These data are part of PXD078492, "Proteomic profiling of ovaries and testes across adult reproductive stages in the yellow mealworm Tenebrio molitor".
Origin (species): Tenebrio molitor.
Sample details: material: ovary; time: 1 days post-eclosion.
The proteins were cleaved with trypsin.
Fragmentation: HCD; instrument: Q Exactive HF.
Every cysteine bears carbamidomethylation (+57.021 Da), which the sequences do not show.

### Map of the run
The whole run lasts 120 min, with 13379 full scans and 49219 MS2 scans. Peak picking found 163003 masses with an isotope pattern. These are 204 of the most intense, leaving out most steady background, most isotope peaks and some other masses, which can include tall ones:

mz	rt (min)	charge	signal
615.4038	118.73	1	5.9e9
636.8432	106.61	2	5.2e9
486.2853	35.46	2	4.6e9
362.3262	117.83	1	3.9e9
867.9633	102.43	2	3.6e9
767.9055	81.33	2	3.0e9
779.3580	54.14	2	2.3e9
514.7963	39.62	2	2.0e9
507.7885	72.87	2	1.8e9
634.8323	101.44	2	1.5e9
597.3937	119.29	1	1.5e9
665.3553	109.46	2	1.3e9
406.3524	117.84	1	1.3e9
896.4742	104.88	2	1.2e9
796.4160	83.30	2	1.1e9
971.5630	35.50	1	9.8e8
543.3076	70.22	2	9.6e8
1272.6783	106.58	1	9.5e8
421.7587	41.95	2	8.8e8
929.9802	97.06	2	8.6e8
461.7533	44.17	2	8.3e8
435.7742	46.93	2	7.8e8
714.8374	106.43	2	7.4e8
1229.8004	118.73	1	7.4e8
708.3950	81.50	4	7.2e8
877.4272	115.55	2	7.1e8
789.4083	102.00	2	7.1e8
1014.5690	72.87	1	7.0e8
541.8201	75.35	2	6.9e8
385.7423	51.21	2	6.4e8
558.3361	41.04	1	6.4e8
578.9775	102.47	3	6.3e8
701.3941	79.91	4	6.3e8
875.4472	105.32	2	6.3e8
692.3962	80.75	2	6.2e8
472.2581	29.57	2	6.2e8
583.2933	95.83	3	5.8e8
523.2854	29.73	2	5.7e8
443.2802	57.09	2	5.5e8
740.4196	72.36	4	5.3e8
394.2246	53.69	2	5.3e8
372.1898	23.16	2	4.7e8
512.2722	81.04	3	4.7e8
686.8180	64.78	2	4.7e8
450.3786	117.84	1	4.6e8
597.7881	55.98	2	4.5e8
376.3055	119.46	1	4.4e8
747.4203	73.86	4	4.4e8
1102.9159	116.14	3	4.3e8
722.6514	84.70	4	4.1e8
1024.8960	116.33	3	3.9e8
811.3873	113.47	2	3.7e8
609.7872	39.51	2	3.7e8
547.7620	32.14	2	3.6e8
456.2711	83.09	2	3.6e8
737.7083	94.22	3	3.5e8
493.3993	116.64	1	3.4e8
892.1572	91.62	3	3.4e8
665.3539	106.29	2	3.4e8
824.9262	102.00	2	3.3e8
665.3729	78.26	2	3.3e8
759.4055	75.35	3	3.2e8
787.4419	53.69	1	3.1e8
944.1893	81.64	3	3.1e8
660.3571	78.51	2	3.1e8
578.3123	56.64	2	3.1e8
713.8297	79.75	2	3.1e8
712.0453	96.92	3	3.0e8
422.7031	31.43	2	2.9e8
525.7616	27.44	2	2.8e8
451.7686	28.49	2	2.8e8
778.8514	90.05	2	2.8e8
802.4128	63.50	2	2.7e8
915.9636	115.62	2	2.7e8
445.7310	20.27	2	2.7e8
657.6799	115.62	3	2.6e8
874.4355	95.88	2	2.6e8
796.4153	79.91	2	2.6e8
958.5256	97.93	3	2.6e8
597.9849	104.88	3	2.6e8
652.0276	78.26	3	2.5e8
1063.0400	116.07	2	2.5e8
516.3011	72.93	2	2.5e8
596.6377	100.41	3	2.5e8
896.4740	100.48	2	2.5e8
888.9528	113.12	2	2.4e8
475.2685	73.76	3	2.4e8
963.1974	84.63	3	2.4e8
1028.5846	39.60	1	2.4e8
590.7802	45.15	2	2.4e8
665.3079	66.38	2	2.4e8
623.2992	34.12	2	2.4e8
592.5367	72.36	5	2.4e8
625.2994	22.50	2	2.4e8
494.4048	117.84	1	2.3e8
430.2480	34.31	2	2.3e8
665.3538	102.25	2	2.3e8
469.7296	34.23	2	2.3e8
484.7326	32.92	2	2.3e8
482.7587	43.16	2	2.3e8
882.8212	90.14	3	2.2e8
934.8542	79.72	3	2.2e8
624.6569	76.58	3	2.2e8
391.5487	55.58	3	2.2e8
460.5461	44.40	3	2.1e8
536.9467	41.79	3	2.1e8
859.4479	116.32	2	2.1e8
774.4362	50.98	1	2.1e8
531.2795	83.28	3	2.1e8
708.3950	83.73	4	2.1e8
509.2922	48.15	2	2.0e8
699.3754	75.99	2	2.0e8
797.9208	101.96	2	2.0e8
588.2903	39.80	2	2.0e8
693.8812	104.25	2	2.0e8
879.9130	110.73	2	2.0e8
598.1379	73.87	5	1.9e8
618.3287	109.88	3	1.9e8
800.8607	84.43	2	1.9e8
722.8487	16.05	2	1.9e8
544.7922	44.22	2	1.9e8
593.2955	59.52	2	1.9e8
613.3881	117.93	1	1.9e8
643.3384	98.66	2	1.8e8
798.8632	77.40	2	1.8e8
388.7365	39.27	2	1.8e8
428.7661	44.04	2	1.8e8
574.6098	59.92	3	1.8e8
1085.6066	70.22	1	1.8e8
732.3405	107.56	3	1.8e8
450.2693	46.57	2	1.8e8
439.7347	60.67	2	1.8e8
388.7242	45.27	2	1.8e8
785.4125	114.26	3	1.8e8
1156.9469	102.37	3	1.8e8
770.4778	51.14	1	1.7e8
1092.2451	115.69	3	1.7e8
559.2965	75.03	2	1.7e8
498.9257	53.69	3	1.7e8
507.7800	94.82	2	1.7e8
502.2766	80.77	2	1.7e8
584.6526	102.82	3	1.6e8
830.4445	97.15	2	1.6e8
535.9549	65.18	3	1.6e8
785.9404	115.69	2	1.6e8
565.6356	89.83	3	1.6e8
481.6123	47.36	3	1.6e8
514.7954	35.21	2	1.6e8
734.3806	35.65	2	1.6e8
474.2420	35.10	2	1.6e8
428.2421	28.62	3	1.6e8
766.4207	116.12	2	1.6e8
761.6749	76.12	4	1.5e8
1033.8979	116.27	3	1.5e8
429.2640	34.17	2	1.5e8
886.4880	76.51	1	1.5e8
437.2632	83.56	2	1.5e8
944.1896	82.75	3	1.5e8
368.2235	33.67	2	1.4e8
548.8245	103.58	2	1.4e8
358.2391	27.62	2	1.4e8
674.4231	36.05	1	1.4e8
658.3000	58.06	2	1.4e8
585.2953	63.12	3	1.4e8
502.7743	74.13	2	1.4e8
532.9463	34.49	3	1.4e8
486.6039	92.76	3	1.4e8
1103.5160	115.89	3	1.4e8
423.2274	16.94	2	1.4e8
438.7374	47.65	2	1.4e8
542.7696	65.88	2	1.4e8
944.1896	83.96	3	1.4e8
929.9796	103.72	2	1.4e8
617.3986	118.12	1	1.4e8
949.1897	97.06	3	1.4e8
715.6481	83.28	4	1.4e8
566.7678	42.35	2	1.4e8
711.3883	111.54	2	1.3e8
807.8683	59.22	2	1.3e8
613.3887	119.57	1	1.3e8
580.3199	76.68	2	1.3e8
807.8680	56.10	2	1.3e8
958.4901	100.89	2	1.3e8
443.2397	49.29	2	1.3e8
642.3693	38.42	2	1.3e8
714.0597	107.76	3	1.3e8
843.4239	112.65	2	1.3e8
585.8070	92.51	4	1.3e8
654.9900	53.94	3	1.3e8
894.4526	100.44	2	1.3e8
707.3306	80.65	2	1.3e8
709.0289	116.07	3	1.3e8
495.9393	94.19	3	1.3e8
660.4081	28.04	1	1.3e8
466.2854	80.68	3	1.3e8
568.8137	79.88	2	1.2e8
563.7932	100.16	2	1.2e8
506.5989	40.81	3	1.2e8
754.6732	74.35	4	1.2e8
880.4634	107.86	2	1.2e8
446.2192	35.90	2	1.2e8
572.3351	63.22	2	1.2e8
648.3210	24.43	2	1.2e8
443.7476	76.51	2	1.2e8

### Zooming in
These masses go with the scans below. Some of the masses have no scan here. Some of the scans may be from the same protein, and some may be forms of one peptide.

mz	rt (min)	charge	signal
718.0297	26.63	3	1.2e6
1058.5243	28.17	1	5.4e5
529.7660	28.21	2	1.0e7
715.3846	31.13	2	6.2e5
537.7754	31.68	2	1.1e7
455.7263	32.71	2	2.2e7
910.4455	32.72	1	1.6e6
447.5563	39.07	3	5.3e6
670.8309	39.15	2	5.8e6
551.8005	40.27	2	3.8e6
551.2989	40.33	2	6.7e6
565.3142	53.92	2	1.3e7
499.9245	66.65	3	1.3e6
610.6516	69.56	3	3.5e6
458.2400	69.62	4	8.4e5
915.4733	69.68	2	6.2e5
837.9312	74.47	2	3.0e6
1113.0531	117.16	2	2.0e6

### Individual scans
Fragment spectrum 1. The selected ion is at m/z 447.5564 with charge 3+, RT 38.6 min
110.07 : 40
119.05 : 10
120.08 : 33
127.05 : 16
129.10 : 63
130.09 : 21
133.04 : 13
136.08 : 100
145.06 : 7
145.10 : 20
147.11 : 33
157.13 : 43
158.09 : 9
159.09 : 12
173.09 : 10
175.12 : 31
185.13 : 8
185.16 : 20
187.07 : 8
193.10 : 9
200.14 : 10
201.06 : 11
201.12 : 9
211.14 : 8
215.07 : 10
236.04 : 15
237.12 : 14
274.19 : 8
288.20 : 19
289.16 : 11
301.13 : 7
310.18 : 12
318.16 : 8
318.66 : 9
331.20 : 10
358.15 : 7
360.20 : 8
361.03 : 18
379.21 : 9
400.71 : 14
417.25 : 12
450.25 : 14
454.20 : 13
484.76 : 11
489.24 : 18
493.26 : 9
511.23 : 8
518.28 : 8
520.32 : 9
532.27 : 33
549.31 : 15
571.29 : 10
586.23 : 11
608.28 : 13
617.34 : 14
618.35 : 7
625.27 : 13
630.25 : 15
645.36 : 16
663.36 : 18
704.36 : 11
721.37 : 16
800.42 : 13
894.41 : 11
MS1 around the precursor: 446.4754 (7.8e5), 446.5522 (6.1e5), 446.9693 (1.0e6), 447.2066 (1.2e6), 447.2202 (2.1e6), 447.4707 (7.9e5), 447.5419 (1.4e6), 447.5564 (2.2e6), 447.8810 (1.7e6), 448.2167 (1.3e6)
Hits:
1. HSSAAGNALDELR | 99%
Labelled peaks:
* 110.07 = imm H
* 532.27 = y4
* 175.12 = y1
* 288.20 = y2
* 645.36 = y5
* 625.27 = b7
* 454.20 = b5
* 417.25 = y3
* 158.09 = y1-NH3
* 511.23 = b6

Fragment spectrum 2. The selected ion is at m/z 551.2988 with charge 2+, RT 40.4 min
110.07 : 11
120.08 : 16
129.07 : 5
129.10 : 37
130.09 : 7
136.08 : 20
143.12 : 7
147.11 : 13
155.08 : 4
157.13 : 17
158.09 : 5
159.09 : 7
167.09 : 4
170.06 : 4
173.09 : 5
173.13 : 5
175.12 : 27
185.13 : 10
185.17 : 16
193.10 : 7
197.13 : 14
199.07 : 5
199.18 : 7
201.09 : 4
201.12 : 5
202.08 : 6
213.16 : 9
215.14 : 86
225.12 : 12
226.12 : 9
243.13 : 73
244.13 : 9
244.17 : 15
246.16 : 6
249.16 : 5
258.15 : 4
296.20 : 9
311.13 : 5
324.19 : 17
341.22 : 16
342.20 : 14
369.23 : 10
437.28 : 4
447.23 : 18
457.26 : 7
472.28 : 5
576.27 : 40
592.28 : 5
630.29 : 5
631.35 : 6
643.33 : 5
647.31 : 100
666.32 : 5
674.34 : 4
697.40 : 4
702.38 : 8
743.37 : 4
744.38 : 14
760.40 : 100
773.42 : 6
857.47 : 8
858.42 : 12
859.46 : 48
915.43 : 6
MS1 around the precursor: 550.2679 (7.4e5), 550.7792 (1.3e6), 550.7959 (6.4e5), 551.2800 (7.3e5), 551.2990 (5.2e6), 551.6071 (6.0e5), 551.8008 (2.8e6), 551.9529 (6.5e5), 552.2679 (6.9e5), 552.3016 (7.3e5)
Hits:
1. ELVLAENSAR | 99%
Labelled peaks:
* 647.31 = y6
* 760.40 = y7
* 215.14 = a2
* 243.13 = b2
* 859.46 = y8
* 576.27 = y5
* 175.12 = y1
* 447.23 = y4
* 324.19 = b3-H2O
* 157.13 = int(LA-CO)
* 185.17 = int(LV-CO)
* 342.20 = b3
* 225.12 = b2-H2O
* 185.13 = int(LA)
* 213.16 = int(LV)
* 202.08 = int(NS)
* 246.16 = y2
* 173.09 = int(AE-CO)
* 158.09 = y1-NH3
* 437.28 = b4-H2O
* 743.37 = y7-NH3
* 201.09 = int(AE)

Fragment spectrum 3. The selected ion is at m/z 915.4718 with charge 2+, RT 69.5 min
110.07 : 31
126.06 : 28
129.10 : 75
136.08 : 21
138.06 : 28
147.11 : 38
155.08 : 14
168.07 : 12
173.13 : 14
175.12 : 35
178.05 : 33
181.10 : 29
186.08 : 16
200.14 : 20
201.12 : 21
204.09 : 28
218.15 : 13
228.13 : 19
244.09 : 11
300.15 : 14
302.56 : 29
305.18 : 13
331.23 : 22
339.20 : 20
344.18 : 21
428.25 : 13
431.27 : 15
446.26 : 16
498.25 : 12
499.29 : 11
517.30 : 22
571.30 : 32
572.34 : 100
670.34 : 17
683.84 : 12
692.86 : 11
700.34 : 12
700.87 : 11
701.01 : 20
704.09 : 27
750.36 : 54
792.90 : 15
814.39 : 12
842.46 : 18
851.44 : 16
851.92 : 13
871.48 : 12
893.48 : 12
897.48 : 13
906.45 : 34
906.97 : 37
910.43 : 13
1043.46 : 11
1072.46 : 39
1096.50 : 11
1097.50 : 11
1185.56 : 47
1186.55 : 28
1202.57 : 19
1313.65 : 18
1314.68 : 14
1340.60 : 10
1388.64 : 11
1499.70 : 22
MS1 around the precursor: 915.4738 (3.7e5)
Hits:
1. RLWDENEELKADLAK | 99%
Labelled peaks:
* 129.10 = y1-H2O
* 750.36 = b12++
* 1185.56 = b9
* 1072.46 = b8
* 147.11 = y1
* 906.97 = p-NH3++
* 906.45 = p-H2O++
* 571.30 = b4
* 331.23 = y3
* 1499.70 = b12
* 517.30 = y5
* 201.12 = y2-NH3
* 200.14 = y2-H2O
* 1313.65 = b10
* 446.26 = y4
* 300.15 = int(ADL)
* 218.15 = y2
* 428.25 = y4-H2O
* 814.39 = b6
* 683.84 = b11-H2O++
* 700.34 = b5
* 692.86 = b11++
* 499.29 = y5-H2O

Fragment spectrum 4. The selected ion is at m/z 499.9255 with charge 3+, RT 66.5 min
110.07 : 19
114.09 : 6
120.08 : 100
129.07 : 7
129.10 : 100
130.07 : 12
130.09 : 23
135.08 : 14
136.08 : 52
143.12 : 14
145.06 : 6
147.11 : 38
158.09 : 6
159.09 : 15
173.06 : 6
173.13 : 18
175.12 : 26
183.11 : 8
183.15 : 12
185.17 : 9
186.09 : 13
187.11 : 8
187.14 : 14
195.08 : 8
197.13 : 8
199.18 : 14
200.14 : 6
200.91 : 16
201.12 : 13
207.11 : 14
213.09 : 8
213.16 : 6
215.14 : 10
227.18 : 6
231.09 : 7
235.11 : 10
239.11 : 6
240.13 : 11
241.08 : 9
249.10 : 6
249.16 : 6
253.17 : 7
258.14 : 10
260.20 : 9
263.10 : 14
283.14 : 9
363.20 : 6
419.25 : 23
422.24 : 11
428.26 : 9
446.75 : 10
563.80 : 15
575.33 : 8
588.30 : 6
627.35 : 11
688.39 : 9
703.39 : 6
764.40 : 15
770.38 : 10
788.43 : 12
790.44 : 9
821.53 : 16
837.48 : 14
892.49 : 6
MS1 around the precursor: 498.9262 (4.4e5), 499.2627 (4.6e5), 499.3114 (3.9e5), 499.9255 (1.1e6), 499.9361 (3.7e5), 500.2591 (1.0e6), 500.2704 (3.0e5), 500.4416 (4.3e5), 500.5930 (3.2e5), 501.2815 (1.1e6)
Hits:
1. EELSFKDQVFQK | 90%
Labelled peaks:
* 129.10 = y1-H2O
* 120.08 = imm F
* 147.11 = y1
* 130.09 = y1-NH3
* 563.80 = y9++
* 764.40 = y6
* 422.24 = y3
* 446.75 = y7++
* 258.14 = y2-NH3
* 241.08 = b2-H2O
* 231.09 = a2
* 892.49 = y7
* 363.20 = int(SFK)

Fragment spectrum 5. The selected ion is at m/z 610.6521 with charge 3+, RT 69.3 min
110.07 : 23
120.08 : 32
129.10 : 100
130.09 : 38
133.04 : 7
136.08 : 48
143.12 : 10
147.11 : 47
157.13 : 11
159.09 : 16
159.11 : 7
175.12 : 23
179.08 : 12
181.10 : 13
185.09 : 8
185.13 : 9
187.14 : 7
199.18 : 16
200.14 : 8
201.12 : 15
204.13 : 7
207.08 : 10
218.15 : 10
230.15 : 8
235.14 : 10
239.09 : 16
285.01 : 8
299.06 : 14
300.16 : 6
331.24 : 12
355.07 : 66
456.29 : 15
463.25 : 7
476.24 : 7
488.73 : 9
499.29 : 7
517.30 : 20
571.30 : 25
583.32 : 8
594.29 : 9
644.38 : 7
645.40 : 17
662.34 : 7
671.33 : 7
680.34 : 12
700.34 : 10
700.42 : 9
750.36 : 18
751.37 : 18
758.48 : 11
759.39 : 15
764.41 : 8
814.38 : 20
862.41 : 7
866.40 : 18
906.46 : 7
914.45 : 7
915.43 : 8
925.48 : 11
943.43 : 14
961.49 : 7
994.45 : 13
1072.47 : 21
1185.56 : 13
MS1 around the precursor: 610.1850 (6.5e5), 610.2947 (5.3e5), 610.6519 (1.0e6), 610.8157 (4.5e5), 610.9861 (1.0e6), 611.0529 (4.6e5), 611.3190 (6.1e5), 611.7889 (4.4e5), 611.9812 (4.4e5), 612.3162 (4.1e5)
The same neutral mass as scan 3, in a different charge state and at about the same time. Recurring here: scan 3's b6, b8, b9, b12++, y1, y2, y3 and y5.
Hits:
1. RLWDENEELKADLAK | 99%
Labelled peaks:
* 129.10 = y1-H2O
* 147.11 = y1
* 130.09 = y1-NH3
* 571.30 = b4
* 1072.47 = b8
* 517.30 = y5
* 814.38 = b6
* 750.36 = b12++
* 645.40 = y6
* 159.09 = imm W
* 201.12 = y2-NH3
* 943.43 = b7
* 1185.56 = b9
* 331.24 = y3
* 758.48 = y7
* 218.15 = y2
* 700.34 = b5
* 200.14 = y2-H2O
* 915.43 = a7
* 499.29 = y5-H2O
* 300.16 = int(ADL)

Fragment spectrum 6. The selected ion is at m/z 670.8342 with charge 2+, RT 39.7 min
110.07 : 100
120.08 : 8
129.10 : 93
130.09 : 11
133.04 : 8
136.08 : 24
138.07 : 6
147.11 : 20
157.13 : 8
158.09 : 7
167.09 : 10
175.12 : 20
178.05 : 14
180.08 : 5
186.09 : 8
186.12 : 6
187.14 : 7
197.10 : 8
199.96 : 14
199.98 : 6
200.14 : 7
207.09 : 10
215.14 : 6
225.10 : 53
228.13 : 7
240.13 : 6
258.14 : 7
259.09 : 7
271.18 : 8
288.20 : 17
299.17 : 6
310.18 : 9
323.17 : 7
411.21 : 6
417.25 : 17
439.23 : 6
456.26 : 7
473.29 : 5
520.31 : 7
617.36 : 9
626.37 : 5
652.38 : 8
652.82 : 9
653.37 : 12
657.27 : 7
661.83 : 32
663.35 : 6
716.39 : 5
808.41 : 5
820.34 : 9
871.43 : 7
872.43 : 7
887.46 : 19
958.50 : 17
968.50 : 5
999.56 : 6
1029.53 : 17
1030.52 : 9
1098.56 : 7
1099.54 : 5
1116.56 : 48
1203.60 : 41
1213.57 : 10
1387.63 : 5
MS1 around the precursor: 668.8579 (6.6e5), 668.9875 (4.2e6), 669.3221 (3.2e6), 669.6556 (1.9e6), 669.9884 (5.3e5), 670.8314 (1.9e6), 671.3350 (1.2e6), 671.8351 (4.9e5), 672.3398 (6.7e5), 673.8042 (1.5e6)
The same neutral mass as scan 1, in a different charge state. Recurring here: scan 1's y1, y2 and y3.
Hits:
1. HSSAAGNALDELR | 99%
Labelled peaks:
* 110.07 = imm H
* 225.10 = b2
* 1116.56 = y11
* 1203.60 = y12
* 661.83 = p-H2O++
* 175.12 = y1
* 887.46 = y8
* 958.50 = y9
* 288.20 = y2
* 417.25 = y3
* 1029.53 = y10
* 207.09 = b2-H2O
* 186.09 = int(NA)
* 271.18 = y2-NH3
* 197.10 = a2
* 1098.56 = y11-H2O
* 158.09 = y1-NH3
* 299.17 = int(NAL)
* 1099.54 = y11-NH3
* 716.39 = y6

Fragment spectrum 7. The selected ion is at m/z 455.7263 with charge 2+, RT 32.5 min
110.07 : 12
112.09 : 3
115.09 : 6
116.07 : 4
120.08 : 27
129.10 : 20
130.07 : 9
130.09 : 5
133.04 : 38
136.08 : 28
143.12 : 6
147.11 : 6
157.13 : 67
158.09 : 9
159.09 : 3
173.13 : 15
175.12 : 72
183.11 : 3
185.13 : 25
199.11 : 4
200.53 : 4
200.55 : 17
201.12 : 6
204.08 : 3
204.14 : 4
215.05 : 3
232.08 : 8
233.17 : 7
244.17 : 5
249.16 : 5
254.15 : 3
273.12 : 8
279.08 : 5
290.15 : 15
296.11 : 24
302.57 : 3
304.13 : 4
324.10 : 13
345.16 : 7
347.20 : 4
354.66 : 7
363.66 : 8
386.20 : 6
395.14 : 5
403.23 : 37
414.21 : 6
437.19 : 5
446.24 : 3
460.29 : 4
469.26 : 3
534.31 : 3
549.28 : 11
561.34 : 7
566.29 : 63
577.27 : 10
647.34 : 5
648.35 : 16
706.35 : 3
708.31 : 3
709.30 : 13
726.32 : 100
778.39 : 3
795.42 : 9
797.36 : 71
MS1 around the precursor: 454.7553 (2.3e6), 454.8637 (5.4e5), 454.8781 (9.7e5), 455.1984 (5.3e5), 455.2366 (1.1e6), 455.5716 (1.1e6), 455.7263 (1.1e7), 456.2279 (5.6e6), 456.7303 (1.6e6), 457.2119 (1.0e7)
Hits:
1. LACYIDR | 99%
Labelled peaks:
* 726.32 = y5
* 175.12 = y1
* 797.36 = y6
* 157.13 = a2
* 566.29 = y4
* 133.04 = imm C(cam)
* 403.23 = y3
* 136.08 = imm Y
* 185.13 = b2
* 296.11 = int(CY-CO)
* 290.15 = y2
* 324.10 = int(CY)
* 709.30 = y5-NH3
* 158.09 = y1-NH3
* 273.12 = y2-NH3
* 232.08 = int(AC)
* 363.66 = y5++
* 345.16 = b3
* 354.66 = y5-H2O++
* 386.20 = y3-NH3
* 395.14 = int(ACY)
* 437.19 = int(CYI)
* 112.09 = imm R-NH3
* 708.31 = y5-H2O
* 204.08 = int(AC-CO)

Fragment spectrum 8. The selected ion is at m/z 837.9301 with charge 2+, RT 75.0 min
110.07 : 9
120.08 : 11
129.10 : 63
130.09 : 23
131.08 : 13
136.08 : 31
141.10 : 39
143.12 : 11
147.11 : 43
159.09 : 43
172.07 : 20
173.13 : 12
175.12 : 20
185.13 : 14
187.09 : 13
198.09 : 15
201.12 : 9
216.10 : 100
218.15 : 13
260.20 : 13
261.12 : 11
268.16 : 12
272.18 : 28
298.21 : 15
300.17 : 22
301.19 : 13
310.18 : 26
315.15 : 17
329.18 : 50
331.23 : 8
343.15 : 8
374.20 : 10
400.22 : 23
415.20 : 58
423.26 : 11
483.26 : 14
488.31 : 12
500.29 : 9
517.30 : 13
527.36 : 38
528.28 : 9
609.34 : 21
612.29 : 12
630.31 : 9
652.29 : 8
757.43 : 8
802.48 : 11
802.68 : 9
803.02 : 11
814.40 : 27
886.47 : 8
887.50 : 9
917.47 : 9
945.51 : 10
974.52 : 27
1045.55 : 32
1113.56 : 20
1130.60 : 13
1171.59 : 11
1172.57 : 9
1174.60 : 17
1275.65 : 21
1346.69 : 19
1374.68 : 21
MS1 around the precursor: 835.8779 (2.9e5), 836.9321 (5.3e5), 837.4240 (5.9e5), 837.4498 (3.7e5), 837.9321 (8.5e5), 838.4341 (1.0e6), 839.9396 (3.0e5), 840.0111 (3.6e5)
Hits:
1. LWDENEELKADLAK isolated at M+1 | 90%
Labelled peaks:
* 129.10 = y1-H2O
* 415.20 = b3
* 159.09 = imm W
* 147.11 = y1
* 272.18 = a2
* 130.09 = y1-NH3
* 300.17 = b2
* 1374.68 = y12
* 218.15 = y2
* 1130.60 = y10
* 517.30 = y5
* 201.12 = y2-NH3
* 331.23 = y3

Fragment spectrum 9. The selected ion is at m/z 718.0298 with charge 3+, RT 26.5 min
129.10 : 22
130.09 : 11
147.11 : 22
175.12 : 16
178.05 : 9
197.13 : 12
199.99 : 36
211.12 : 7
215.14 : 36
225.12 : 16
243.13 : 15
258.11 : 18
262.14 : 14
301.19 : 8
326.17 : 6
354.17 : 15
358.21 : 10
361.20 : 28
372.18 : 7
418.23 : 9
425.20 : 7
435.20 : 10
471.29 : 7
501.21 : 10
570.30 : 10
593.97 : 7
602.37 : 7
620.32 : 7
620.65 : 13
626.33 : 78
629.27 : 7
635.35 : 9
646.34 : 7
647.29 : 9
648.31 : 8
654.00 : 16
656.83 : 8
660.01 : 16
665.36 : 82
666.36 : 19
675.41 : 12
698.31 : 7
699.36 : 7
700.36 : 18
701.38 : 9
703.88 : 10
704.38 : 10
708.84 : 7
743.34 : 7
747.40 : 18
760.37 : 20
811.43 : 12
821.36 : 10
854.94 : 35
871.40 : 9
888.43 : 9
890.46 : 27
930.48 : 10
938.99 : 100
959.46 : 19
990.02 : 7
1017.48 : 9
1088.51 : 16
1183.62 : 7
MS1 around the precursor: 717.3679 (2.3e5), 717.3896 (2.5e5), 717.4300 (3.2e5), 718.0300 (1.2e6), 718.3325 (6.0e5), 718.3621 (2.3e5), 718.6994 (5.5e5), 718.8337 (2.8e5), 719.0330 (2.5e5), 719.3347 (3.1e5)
Hits:
1. SSTPASQSHATRPSSPLSPTR | 90%
Labelled peaks:
* 938.99 = y18++
* 626.33 = y18+++
* 854.94 = y16++
* 890.46 = y17++
* 747.40 = y14++
* 258.11 = b3-H2O
* 660.01 = y19+++
* 175.12 = y1
* 811.43 = y15++
* 930.48 = y18-NH3++
* 704.38 = y13++ M+1
* 703.88 = y13++
* 635.35 = y12++

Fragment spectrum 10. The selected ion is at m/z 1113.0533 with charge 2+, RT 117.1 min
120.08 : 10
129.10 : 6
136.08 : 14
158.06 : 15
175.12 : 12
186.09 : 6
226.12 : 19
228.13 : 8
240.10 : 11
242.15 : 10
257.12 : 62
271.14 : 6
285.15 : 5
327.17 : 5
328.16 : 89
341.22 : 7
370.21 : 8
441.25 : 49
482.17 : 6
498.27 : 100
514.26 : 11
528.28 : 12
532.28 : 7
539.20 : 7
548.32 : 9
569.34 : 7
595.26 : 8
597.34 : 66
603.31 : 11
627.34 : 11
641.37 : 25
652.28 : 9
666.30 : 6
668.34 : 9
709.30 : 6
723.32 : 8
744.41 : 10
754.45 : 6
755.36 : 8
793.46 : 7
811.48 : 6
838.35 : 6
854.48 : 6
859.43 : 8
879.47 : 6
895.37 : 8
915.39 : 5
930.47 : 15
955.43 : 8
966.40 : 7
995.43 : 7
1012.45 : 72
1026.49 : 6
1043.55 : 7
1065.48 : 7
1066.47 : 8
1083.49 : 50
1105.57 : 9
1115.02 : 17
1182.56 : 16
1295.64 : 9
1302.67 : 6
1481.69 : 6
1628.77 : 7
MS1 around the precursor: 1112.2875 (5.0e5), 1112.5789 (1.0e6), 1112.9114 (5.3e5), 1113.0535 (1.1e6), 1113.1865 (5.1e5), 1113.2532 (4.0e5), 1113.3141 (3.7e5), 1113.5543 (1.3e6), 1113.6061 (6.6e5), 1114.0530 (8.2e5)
Hits: unknown

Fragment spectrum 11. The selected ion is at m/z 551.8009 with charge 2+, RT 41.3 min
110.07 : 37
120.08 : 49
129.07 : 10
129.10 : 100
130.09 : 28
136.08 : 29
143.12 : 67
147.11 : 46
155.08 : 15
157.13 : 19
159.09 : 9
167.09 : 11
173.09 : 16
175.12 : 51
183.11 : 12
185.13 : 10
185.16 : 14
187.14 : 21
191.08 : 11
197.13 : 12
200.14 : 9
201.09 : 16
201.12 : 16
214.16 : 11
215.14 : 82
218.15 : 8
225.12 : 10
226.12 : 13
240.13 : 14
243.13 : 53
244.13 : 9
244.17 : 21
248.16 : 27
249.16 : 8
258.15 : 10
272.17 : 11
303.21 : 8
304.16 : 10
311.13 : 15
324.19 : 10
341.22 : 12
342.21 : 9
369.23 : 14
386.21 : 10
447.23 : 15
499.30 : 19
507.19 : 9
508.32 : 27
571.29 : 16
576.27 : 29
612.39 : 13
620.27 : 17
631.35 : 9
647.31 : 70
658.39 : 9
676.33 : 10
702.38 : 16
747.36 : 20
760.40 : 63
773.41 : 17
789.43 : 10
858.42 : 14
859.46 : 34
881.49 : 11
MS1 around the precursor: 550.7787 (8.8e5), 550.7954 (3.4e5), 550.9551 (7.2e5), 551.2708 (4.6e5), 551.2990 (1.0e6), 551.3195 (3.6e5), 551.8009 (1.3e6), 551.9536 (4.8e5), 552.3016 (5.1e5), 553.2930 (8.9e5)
Hits:
1. ELVLAENSAR isolated at M+1 | 99%
Labelled peaks:
* 215.14 = a2
* 647.31 = y6
* 760.40 = y7
* 243.13 = b2
* 175.12 = y1
* 859.46 = y8
* 576.27 = y5
* 508.32 = b5-H2O
* 447.23 = y4
* 225.12 = b2-H2O
* 324.19 = b3-H2O
* 342.21 = b3

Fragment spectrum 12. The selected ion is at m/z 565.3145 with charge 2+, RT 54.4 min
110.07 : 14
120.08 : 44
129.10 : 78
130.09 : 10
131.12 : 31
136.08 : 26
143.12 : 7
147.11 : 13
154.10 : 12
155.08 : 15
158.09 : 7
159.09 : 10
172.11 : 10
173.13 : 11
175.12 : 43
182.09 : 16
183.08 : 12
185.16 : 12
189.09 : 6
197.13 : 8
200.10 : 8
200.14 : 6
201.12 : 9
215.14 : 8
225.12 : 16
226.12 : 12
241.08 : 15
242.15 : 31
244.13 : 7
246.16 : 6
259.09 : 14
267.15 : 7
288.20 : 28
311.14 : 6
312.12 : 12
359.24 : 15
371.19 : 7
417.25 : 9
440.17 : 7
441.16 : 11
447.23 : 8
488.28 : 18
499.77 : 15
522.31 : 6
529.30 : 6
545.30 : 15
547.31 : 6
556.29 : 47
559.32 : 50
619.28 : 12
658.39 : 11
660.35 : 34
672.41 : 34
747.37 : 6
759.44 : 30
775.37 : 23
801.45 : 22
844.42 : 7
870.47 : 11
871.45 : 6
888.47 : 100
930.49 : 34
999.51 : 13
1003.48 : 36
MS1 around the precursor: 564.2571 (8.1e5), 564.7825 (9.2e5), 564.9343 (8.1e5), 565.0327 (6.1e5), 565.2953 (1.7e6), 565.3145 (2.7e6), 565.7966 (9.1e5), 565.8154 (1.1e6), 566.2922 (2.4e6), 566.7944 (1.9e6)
Hits:
1. LQETLQELR | 99%
Labelled peaks:
* 888.47 = y7
* 175.12 = y1
* 242.15 = b2
* 759.44 = y6
* 288.20 = y2
* 225.12 = b2-NH3
* 499.77 = y8-H2O++
* 545.30 = y4
* 999.51 = y8-NH3
* 870.47 = y7-H2O
* 658.39 = y5
* 417.25 = y3
* 158.09 = y1-NH3
* 371.19 = b3
* 871.45 = y7-NH3
Likely interfering peptide: QAEELAELAR, 2+, precursor 565.30. Ions: b2 200.10, y2 246.16, y3 359.24, y4 488.28, y5 559.32, y6 672.41, y7 801.45, y8 930.49

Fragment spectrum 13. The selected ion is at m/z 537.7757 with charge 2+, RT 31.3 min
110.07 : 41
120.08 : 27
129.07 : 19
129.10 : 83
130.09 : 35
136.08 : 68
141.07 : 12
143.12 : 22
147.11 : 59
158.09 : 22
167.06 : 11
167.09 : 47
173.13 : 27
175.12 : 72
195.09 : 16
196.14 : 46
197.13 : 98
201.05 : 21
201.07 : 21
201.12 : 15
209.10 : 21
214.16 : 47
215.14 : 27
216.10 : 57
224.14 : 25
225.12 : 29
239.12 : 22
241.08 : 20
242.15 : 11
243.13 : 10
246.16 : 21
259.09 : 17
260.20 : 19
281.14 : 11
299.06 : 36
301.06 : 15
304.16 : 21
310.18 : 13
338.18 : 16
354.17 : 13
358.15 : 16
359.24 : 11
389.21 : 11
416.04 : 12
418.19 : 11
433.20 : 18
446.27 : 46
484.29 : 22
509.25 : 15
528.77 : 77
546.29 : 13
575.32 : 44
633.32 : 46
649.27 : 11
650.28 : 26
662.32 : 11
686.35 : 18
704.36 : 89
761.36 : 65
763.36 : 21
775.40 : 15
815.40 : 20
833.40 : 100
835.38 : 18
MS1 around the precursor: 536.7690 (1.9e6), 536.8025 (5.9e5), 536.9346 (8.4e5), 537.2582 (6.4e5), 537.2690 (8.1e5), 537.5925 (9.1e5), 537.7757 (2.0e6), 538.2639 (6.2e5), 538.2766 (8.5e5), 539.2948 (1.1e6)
Hits:
1. QLEEESLAR | 99%
Labelled peaks:
* 833.40 = y7
* 704.36 = y6
* 528.77 = p-H2O++
* 175.12 = y1
* 214.16 = a2
* 446.27 = y4
* 575.32 = y5
* 225.12 = b2-NH3
* 224.14 = b2-H2O
* 158.09 = y1-NH3
* 246.16 = y2
* 815.40 = y7-H2O
* 686.35 = y6-H2O
* 354.17 = b3-NH3
* 242.15 = b2
* 359.24 = y3

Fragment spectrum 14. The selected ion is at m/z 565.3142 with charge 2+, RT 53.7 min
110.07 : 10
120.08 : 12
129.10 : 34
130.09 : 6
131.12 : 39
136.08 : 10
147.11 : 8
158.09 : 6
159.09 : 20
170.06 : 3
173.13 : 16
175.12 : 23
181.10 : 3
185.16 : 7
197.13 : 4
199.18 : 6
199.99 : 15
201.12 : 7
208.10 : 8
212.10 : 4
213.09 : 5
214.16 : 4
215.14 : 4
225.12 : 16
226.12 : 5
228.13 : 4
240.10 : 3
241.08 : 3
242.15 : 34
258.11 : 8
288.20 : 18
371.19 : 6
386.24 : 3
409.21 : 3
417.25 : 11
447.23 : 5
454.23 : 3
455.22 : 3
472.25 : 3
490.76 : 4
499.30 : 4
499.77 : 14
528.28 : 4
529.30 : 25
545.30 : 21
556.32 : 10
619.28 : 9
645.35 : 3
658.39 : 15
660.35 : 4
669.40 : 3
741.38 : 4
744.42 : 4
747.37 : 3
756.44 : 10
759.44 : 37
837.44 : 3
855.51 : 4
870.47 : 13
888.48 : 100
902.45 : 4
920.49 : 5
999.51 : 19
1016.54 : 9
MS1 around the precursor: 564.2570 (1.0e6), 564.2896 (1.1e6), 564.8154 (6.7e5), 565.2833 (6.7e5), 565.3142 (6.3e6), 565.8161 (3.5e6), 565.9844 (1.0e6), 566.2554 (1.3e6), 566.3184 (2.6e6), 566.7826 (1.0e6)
The same precursor as scan 12. Recurring here: that scan's b3, y1, y2, y3, y4, y5, y6 and y7.
Hits:
1. LQETLQELR | 99%
Labelled peaks:
* 888.48 = y7
* 759.44 = y6
* 242.15 = b2
* 175.12 = y1
* 545.30 = y4
* 999.51 = y8-NH3
* 288.20 = y2
* 225.12 = b2-NH3
* 658.39 = y5
* 499.77 = y8-H2O++
* 870.47 = y7-H2O
* 417.25 = y3
* 1016.54 = y8
* 258.11 = int(QE)
* 158.09 = y1-NH3
* 371.19 = b3
* 197.13 = int(TL-H2O)
* 528.28 = y4-NH3
* 215.14 = int(TL)
* 214.16 = a2
* 240.10 = int(QE-H2O)
* 454.23 = b4-H2O
* 455.22 = b4-NH3
Likely interfering peptide: VQKEEVQVSLGPQVR, 3+, precursor 565.98. Ions: b2 228.13, y4 499.30, y5 556.32, y6 669.40, y7 756.44

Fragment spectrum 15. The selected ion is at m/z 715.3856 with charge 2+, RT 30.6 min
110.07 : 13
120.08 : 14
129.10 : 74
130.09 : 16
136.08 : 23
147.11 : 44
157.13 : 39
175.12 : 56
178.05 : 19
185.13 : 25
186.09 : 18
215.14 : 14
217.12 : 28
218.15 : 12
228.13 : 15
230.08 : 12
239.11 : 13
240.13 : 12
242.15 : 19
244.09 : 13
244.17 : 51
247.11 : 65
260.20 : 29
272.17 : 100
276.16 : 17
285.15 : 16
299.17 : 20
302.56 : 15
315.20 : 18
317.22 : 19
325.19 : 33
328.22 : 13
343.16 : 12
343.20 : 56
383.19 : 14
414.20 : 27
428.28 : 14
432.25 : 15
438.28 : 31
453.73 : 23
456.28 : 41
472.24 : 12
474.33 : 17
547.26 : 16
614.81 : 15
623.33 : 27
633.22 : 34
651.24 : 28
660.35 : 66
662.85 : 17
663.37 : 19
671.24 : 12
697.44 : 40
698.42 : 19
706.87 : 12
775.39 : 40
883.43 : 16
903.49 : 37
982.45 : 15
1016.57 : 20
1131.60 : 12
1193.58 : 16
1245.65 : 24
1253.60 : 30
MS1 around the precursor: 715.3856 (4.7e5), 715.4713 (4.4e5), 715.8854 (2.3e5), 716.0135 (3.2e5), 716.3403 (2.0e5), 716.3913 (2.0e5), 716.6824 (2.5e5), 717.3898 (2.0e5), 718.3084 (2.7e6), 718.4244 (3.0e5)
Hits:
1. AINDLKDVEKER | 99%
Labelled peaks:
* 175.12 = y1
* 343.20 = int(KDV)
* 456.28 = int(LKDV)
* 775.39 = y6
* 157.13 = a2
* 903.49 = y7
* 623.33 = y10++
* 414.20 = b4
* 185.13 = b2
* 1245.65 = y10
* 299.17 = b3
* 1016.57 = y8
* 432.25 = y3
* 614.81 = y10-NH3++
* 706.87 = p-NH3++
* 472.24 = int(DLKD)
* 343.16 = int(IND)
* 1131.60 = y9

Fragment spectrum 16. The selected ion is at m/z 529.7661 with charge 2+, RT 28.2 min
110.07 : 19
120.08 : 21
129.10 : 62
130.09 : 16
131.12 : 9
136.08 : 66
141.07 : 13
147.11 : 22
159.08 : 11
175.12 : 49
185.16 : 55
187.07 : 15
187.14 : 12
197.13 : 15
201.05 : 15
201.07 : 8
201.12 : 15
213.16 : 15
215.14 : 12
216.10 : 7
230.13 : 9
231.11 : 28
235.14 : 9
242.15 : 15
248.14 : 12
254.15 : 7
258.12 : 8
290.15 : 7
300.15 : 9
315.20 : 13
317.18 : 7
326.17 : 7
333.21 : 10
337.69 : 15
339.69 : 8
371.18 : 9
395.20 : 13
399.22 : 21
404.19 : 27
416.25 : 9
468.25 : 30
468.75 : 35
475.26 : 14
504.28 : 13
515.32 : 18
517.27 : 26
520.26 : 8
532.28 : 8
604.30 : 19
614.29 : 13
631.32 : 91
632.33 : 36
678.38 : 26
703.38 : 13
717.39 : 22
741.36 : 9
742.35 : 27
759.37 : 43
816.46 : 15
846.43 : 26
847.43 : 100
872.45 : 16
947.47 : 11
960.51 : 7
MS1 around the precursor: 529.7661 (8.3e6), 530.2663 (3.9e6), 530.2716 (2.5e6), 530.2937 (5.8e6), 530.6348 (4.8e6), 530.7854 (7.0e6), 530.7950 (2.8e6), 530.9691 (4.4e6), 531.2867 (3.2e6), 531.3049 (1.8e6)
Hits:
1. ADLQNLNDR | 99%
Labelled peaks:
* 631.32 = y5
* 175.12 = y1
* 759.37 = y6
* 742.35 = y6-NH3
* 404.19 = y3
* 517.27 = y4
* 872.45 = y7
* 187.07 = b2
* 614.29 = y5-NH3
* 159.08 = a2
* 371.18 = y6-H2O++
* 300.15 = b3
* 741.36 = y6-H2O
* 290.15 = y2

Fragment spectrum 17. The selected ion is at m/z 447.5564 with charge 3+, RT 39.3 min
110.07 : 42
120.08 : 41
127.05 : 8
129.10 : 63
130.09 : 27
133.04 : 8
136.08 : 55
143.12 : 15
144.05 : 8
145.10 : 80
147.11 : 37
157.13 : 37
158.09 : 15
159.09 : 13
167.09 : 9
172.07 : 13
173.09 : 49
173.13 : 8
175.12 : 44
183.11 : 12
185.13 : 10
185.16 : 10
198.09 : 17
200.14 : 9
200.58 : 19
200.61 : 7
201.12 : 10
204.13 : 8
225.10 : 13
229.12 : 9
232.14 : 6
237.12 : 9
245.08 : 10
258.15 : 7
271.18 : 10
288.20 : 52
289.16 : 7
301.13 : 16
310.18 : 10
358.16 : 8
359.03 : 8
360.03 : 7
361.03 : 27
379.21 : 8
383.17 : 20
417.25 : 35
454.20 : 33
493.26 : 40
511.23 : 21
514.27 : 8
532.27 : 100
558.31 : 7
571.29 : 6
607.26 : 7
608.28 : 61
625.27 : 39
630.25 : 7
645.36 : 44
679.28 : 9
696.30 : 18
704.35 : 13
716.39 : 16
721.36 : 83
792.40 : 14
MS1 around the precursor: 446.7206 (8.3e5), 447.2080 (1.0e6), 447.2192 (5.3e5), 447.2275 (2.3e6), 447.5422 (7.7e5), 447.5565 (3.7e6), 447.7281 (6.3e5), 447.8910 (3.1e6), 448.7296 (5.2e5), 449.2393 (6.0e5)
The same precursor as scan 1. Shared peaks include scan 1's b5, b6, b7, y1, y2, y3, y4 and y5.
Hits:
1. HSSAAGNALDELR | 99%
Labelled peaks:
* 532.27 = y4
* 288.20 = y2
* 175.12 = y1
* 645.36 = y5
* 110.07 = imm H
* 625.27 = b7
* 417.25 = y3
* 454.20 = b5
* 511.23 = b6
* 383.17 = b4
* 696.30 = b8
* 716.39 = y6
* 158.09 = y1-NH3
* 225.10 = b2
* 271.18 = y2-NH3
* 679.28 = b8-NH3
* 358.16 = int(LDE)
* 514.27 = y4-H2O
* 607.26 = b7-H2O

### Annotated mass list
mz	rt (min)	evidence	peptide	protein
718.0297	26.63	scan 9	SSTPASQSHATRPSSPLSPTR	alcohol-forming fatty acyl-CoA reductase (NADPH) (A0A8J6HE78)
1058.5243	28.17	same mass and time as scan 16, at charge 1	ADLQNLNDR	alcohol-forming fatty acyl-CoA reductase (NADPH) (A0A8J6HE78)
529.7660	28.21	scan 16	ADLQNLNDR	alcohol-forming fatty acyl-CoA reductase (NADPH) (A0A8J6HE78)
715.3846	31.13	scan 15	AINDLKDVEKER	alcohol-forming fatty acyl-CoA reductase (NADPH) (A0A8J6HE78)
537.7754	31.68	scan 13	QLEEESLAR	alcohol-forming fatty acyl-CoA reductase (NADPH) (A0A8J6HE78)
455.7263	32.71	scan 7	LACYIDR	alcohol-forming fatty acyl-CoA reductase (NADPH) (A0A8J6HE78)
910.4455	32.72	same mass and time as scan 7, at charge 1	LACYIDR	alcohol-forming fatty acyl-CoA reductase (NADPH) (A0A8J6HE78)
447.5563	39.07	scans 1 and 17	HSSAAGNALDELR	alcohol-forming fatty acyl-CoA reductase (NADPH) (A0A8J6HE78)
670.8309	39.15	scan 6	HSSAAGNALDELR	alcohol-forming fatty acyl-CoA reductase (NADPH) (A0A8J6HE78)
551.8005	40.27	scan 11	ELVLAENSAR isolated at M+1	alcohol-forming fatty acyl-CoA reductase (NADPH) (A0A8J6HE78)
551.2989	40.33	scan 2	ELVLAENSAR	alcohol-forming fatty acyl-CoA reductase (NADPH) (A0A8J6HE78)
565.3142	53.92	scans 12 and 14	LQETLQELR	alcohol-forming fatty acyl-CoA reductase (NADPH) (A0A8J6HE78)
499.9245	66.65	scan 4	EELSFKDQVFQK	alcohol-forming fatty acyl-CoA reductase (NADPH) (A0A8J6HE78)
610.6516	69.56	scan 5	RLWDENEELKADLAK	alcohol-forming fatty acyl-CoA reductase (NADPH) (A0A8J6HE78)
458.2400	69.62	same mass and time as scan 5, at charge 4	RLWDENEELKADLAK	alcohol-forming fatty acyl-CoA reductase (NADPH) (A0A8J6HE78)
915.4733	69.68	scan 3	RLWDENEELKADLAK	alcohol-forming fatty acyl-CoA reductase (NADPH) (A0A8J6HE78)
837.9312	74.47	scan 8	LWDENEELKADLAK isolated at M+1	alcohol-forming fatty acyl-CoA reductase (NADPH) (A0A8J6HE78)
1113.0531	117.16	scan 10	no label	-

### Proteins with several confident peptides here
- Scans 1, 2, 3, 4, 5, 6, 7, 8, 9, 11, 12, 13, 14, 15, 16 and 17: 11 peptides of alcohol-forming fatty acyl-CoA reductase (NADPH) (GEV33_009973, A0A8J6HE78). These scans cover residues 392-412, 420-435, 495-509, 513-522, 545-556, 569-577, 589-600, 628-636 and 668-680 of its 1043 residues.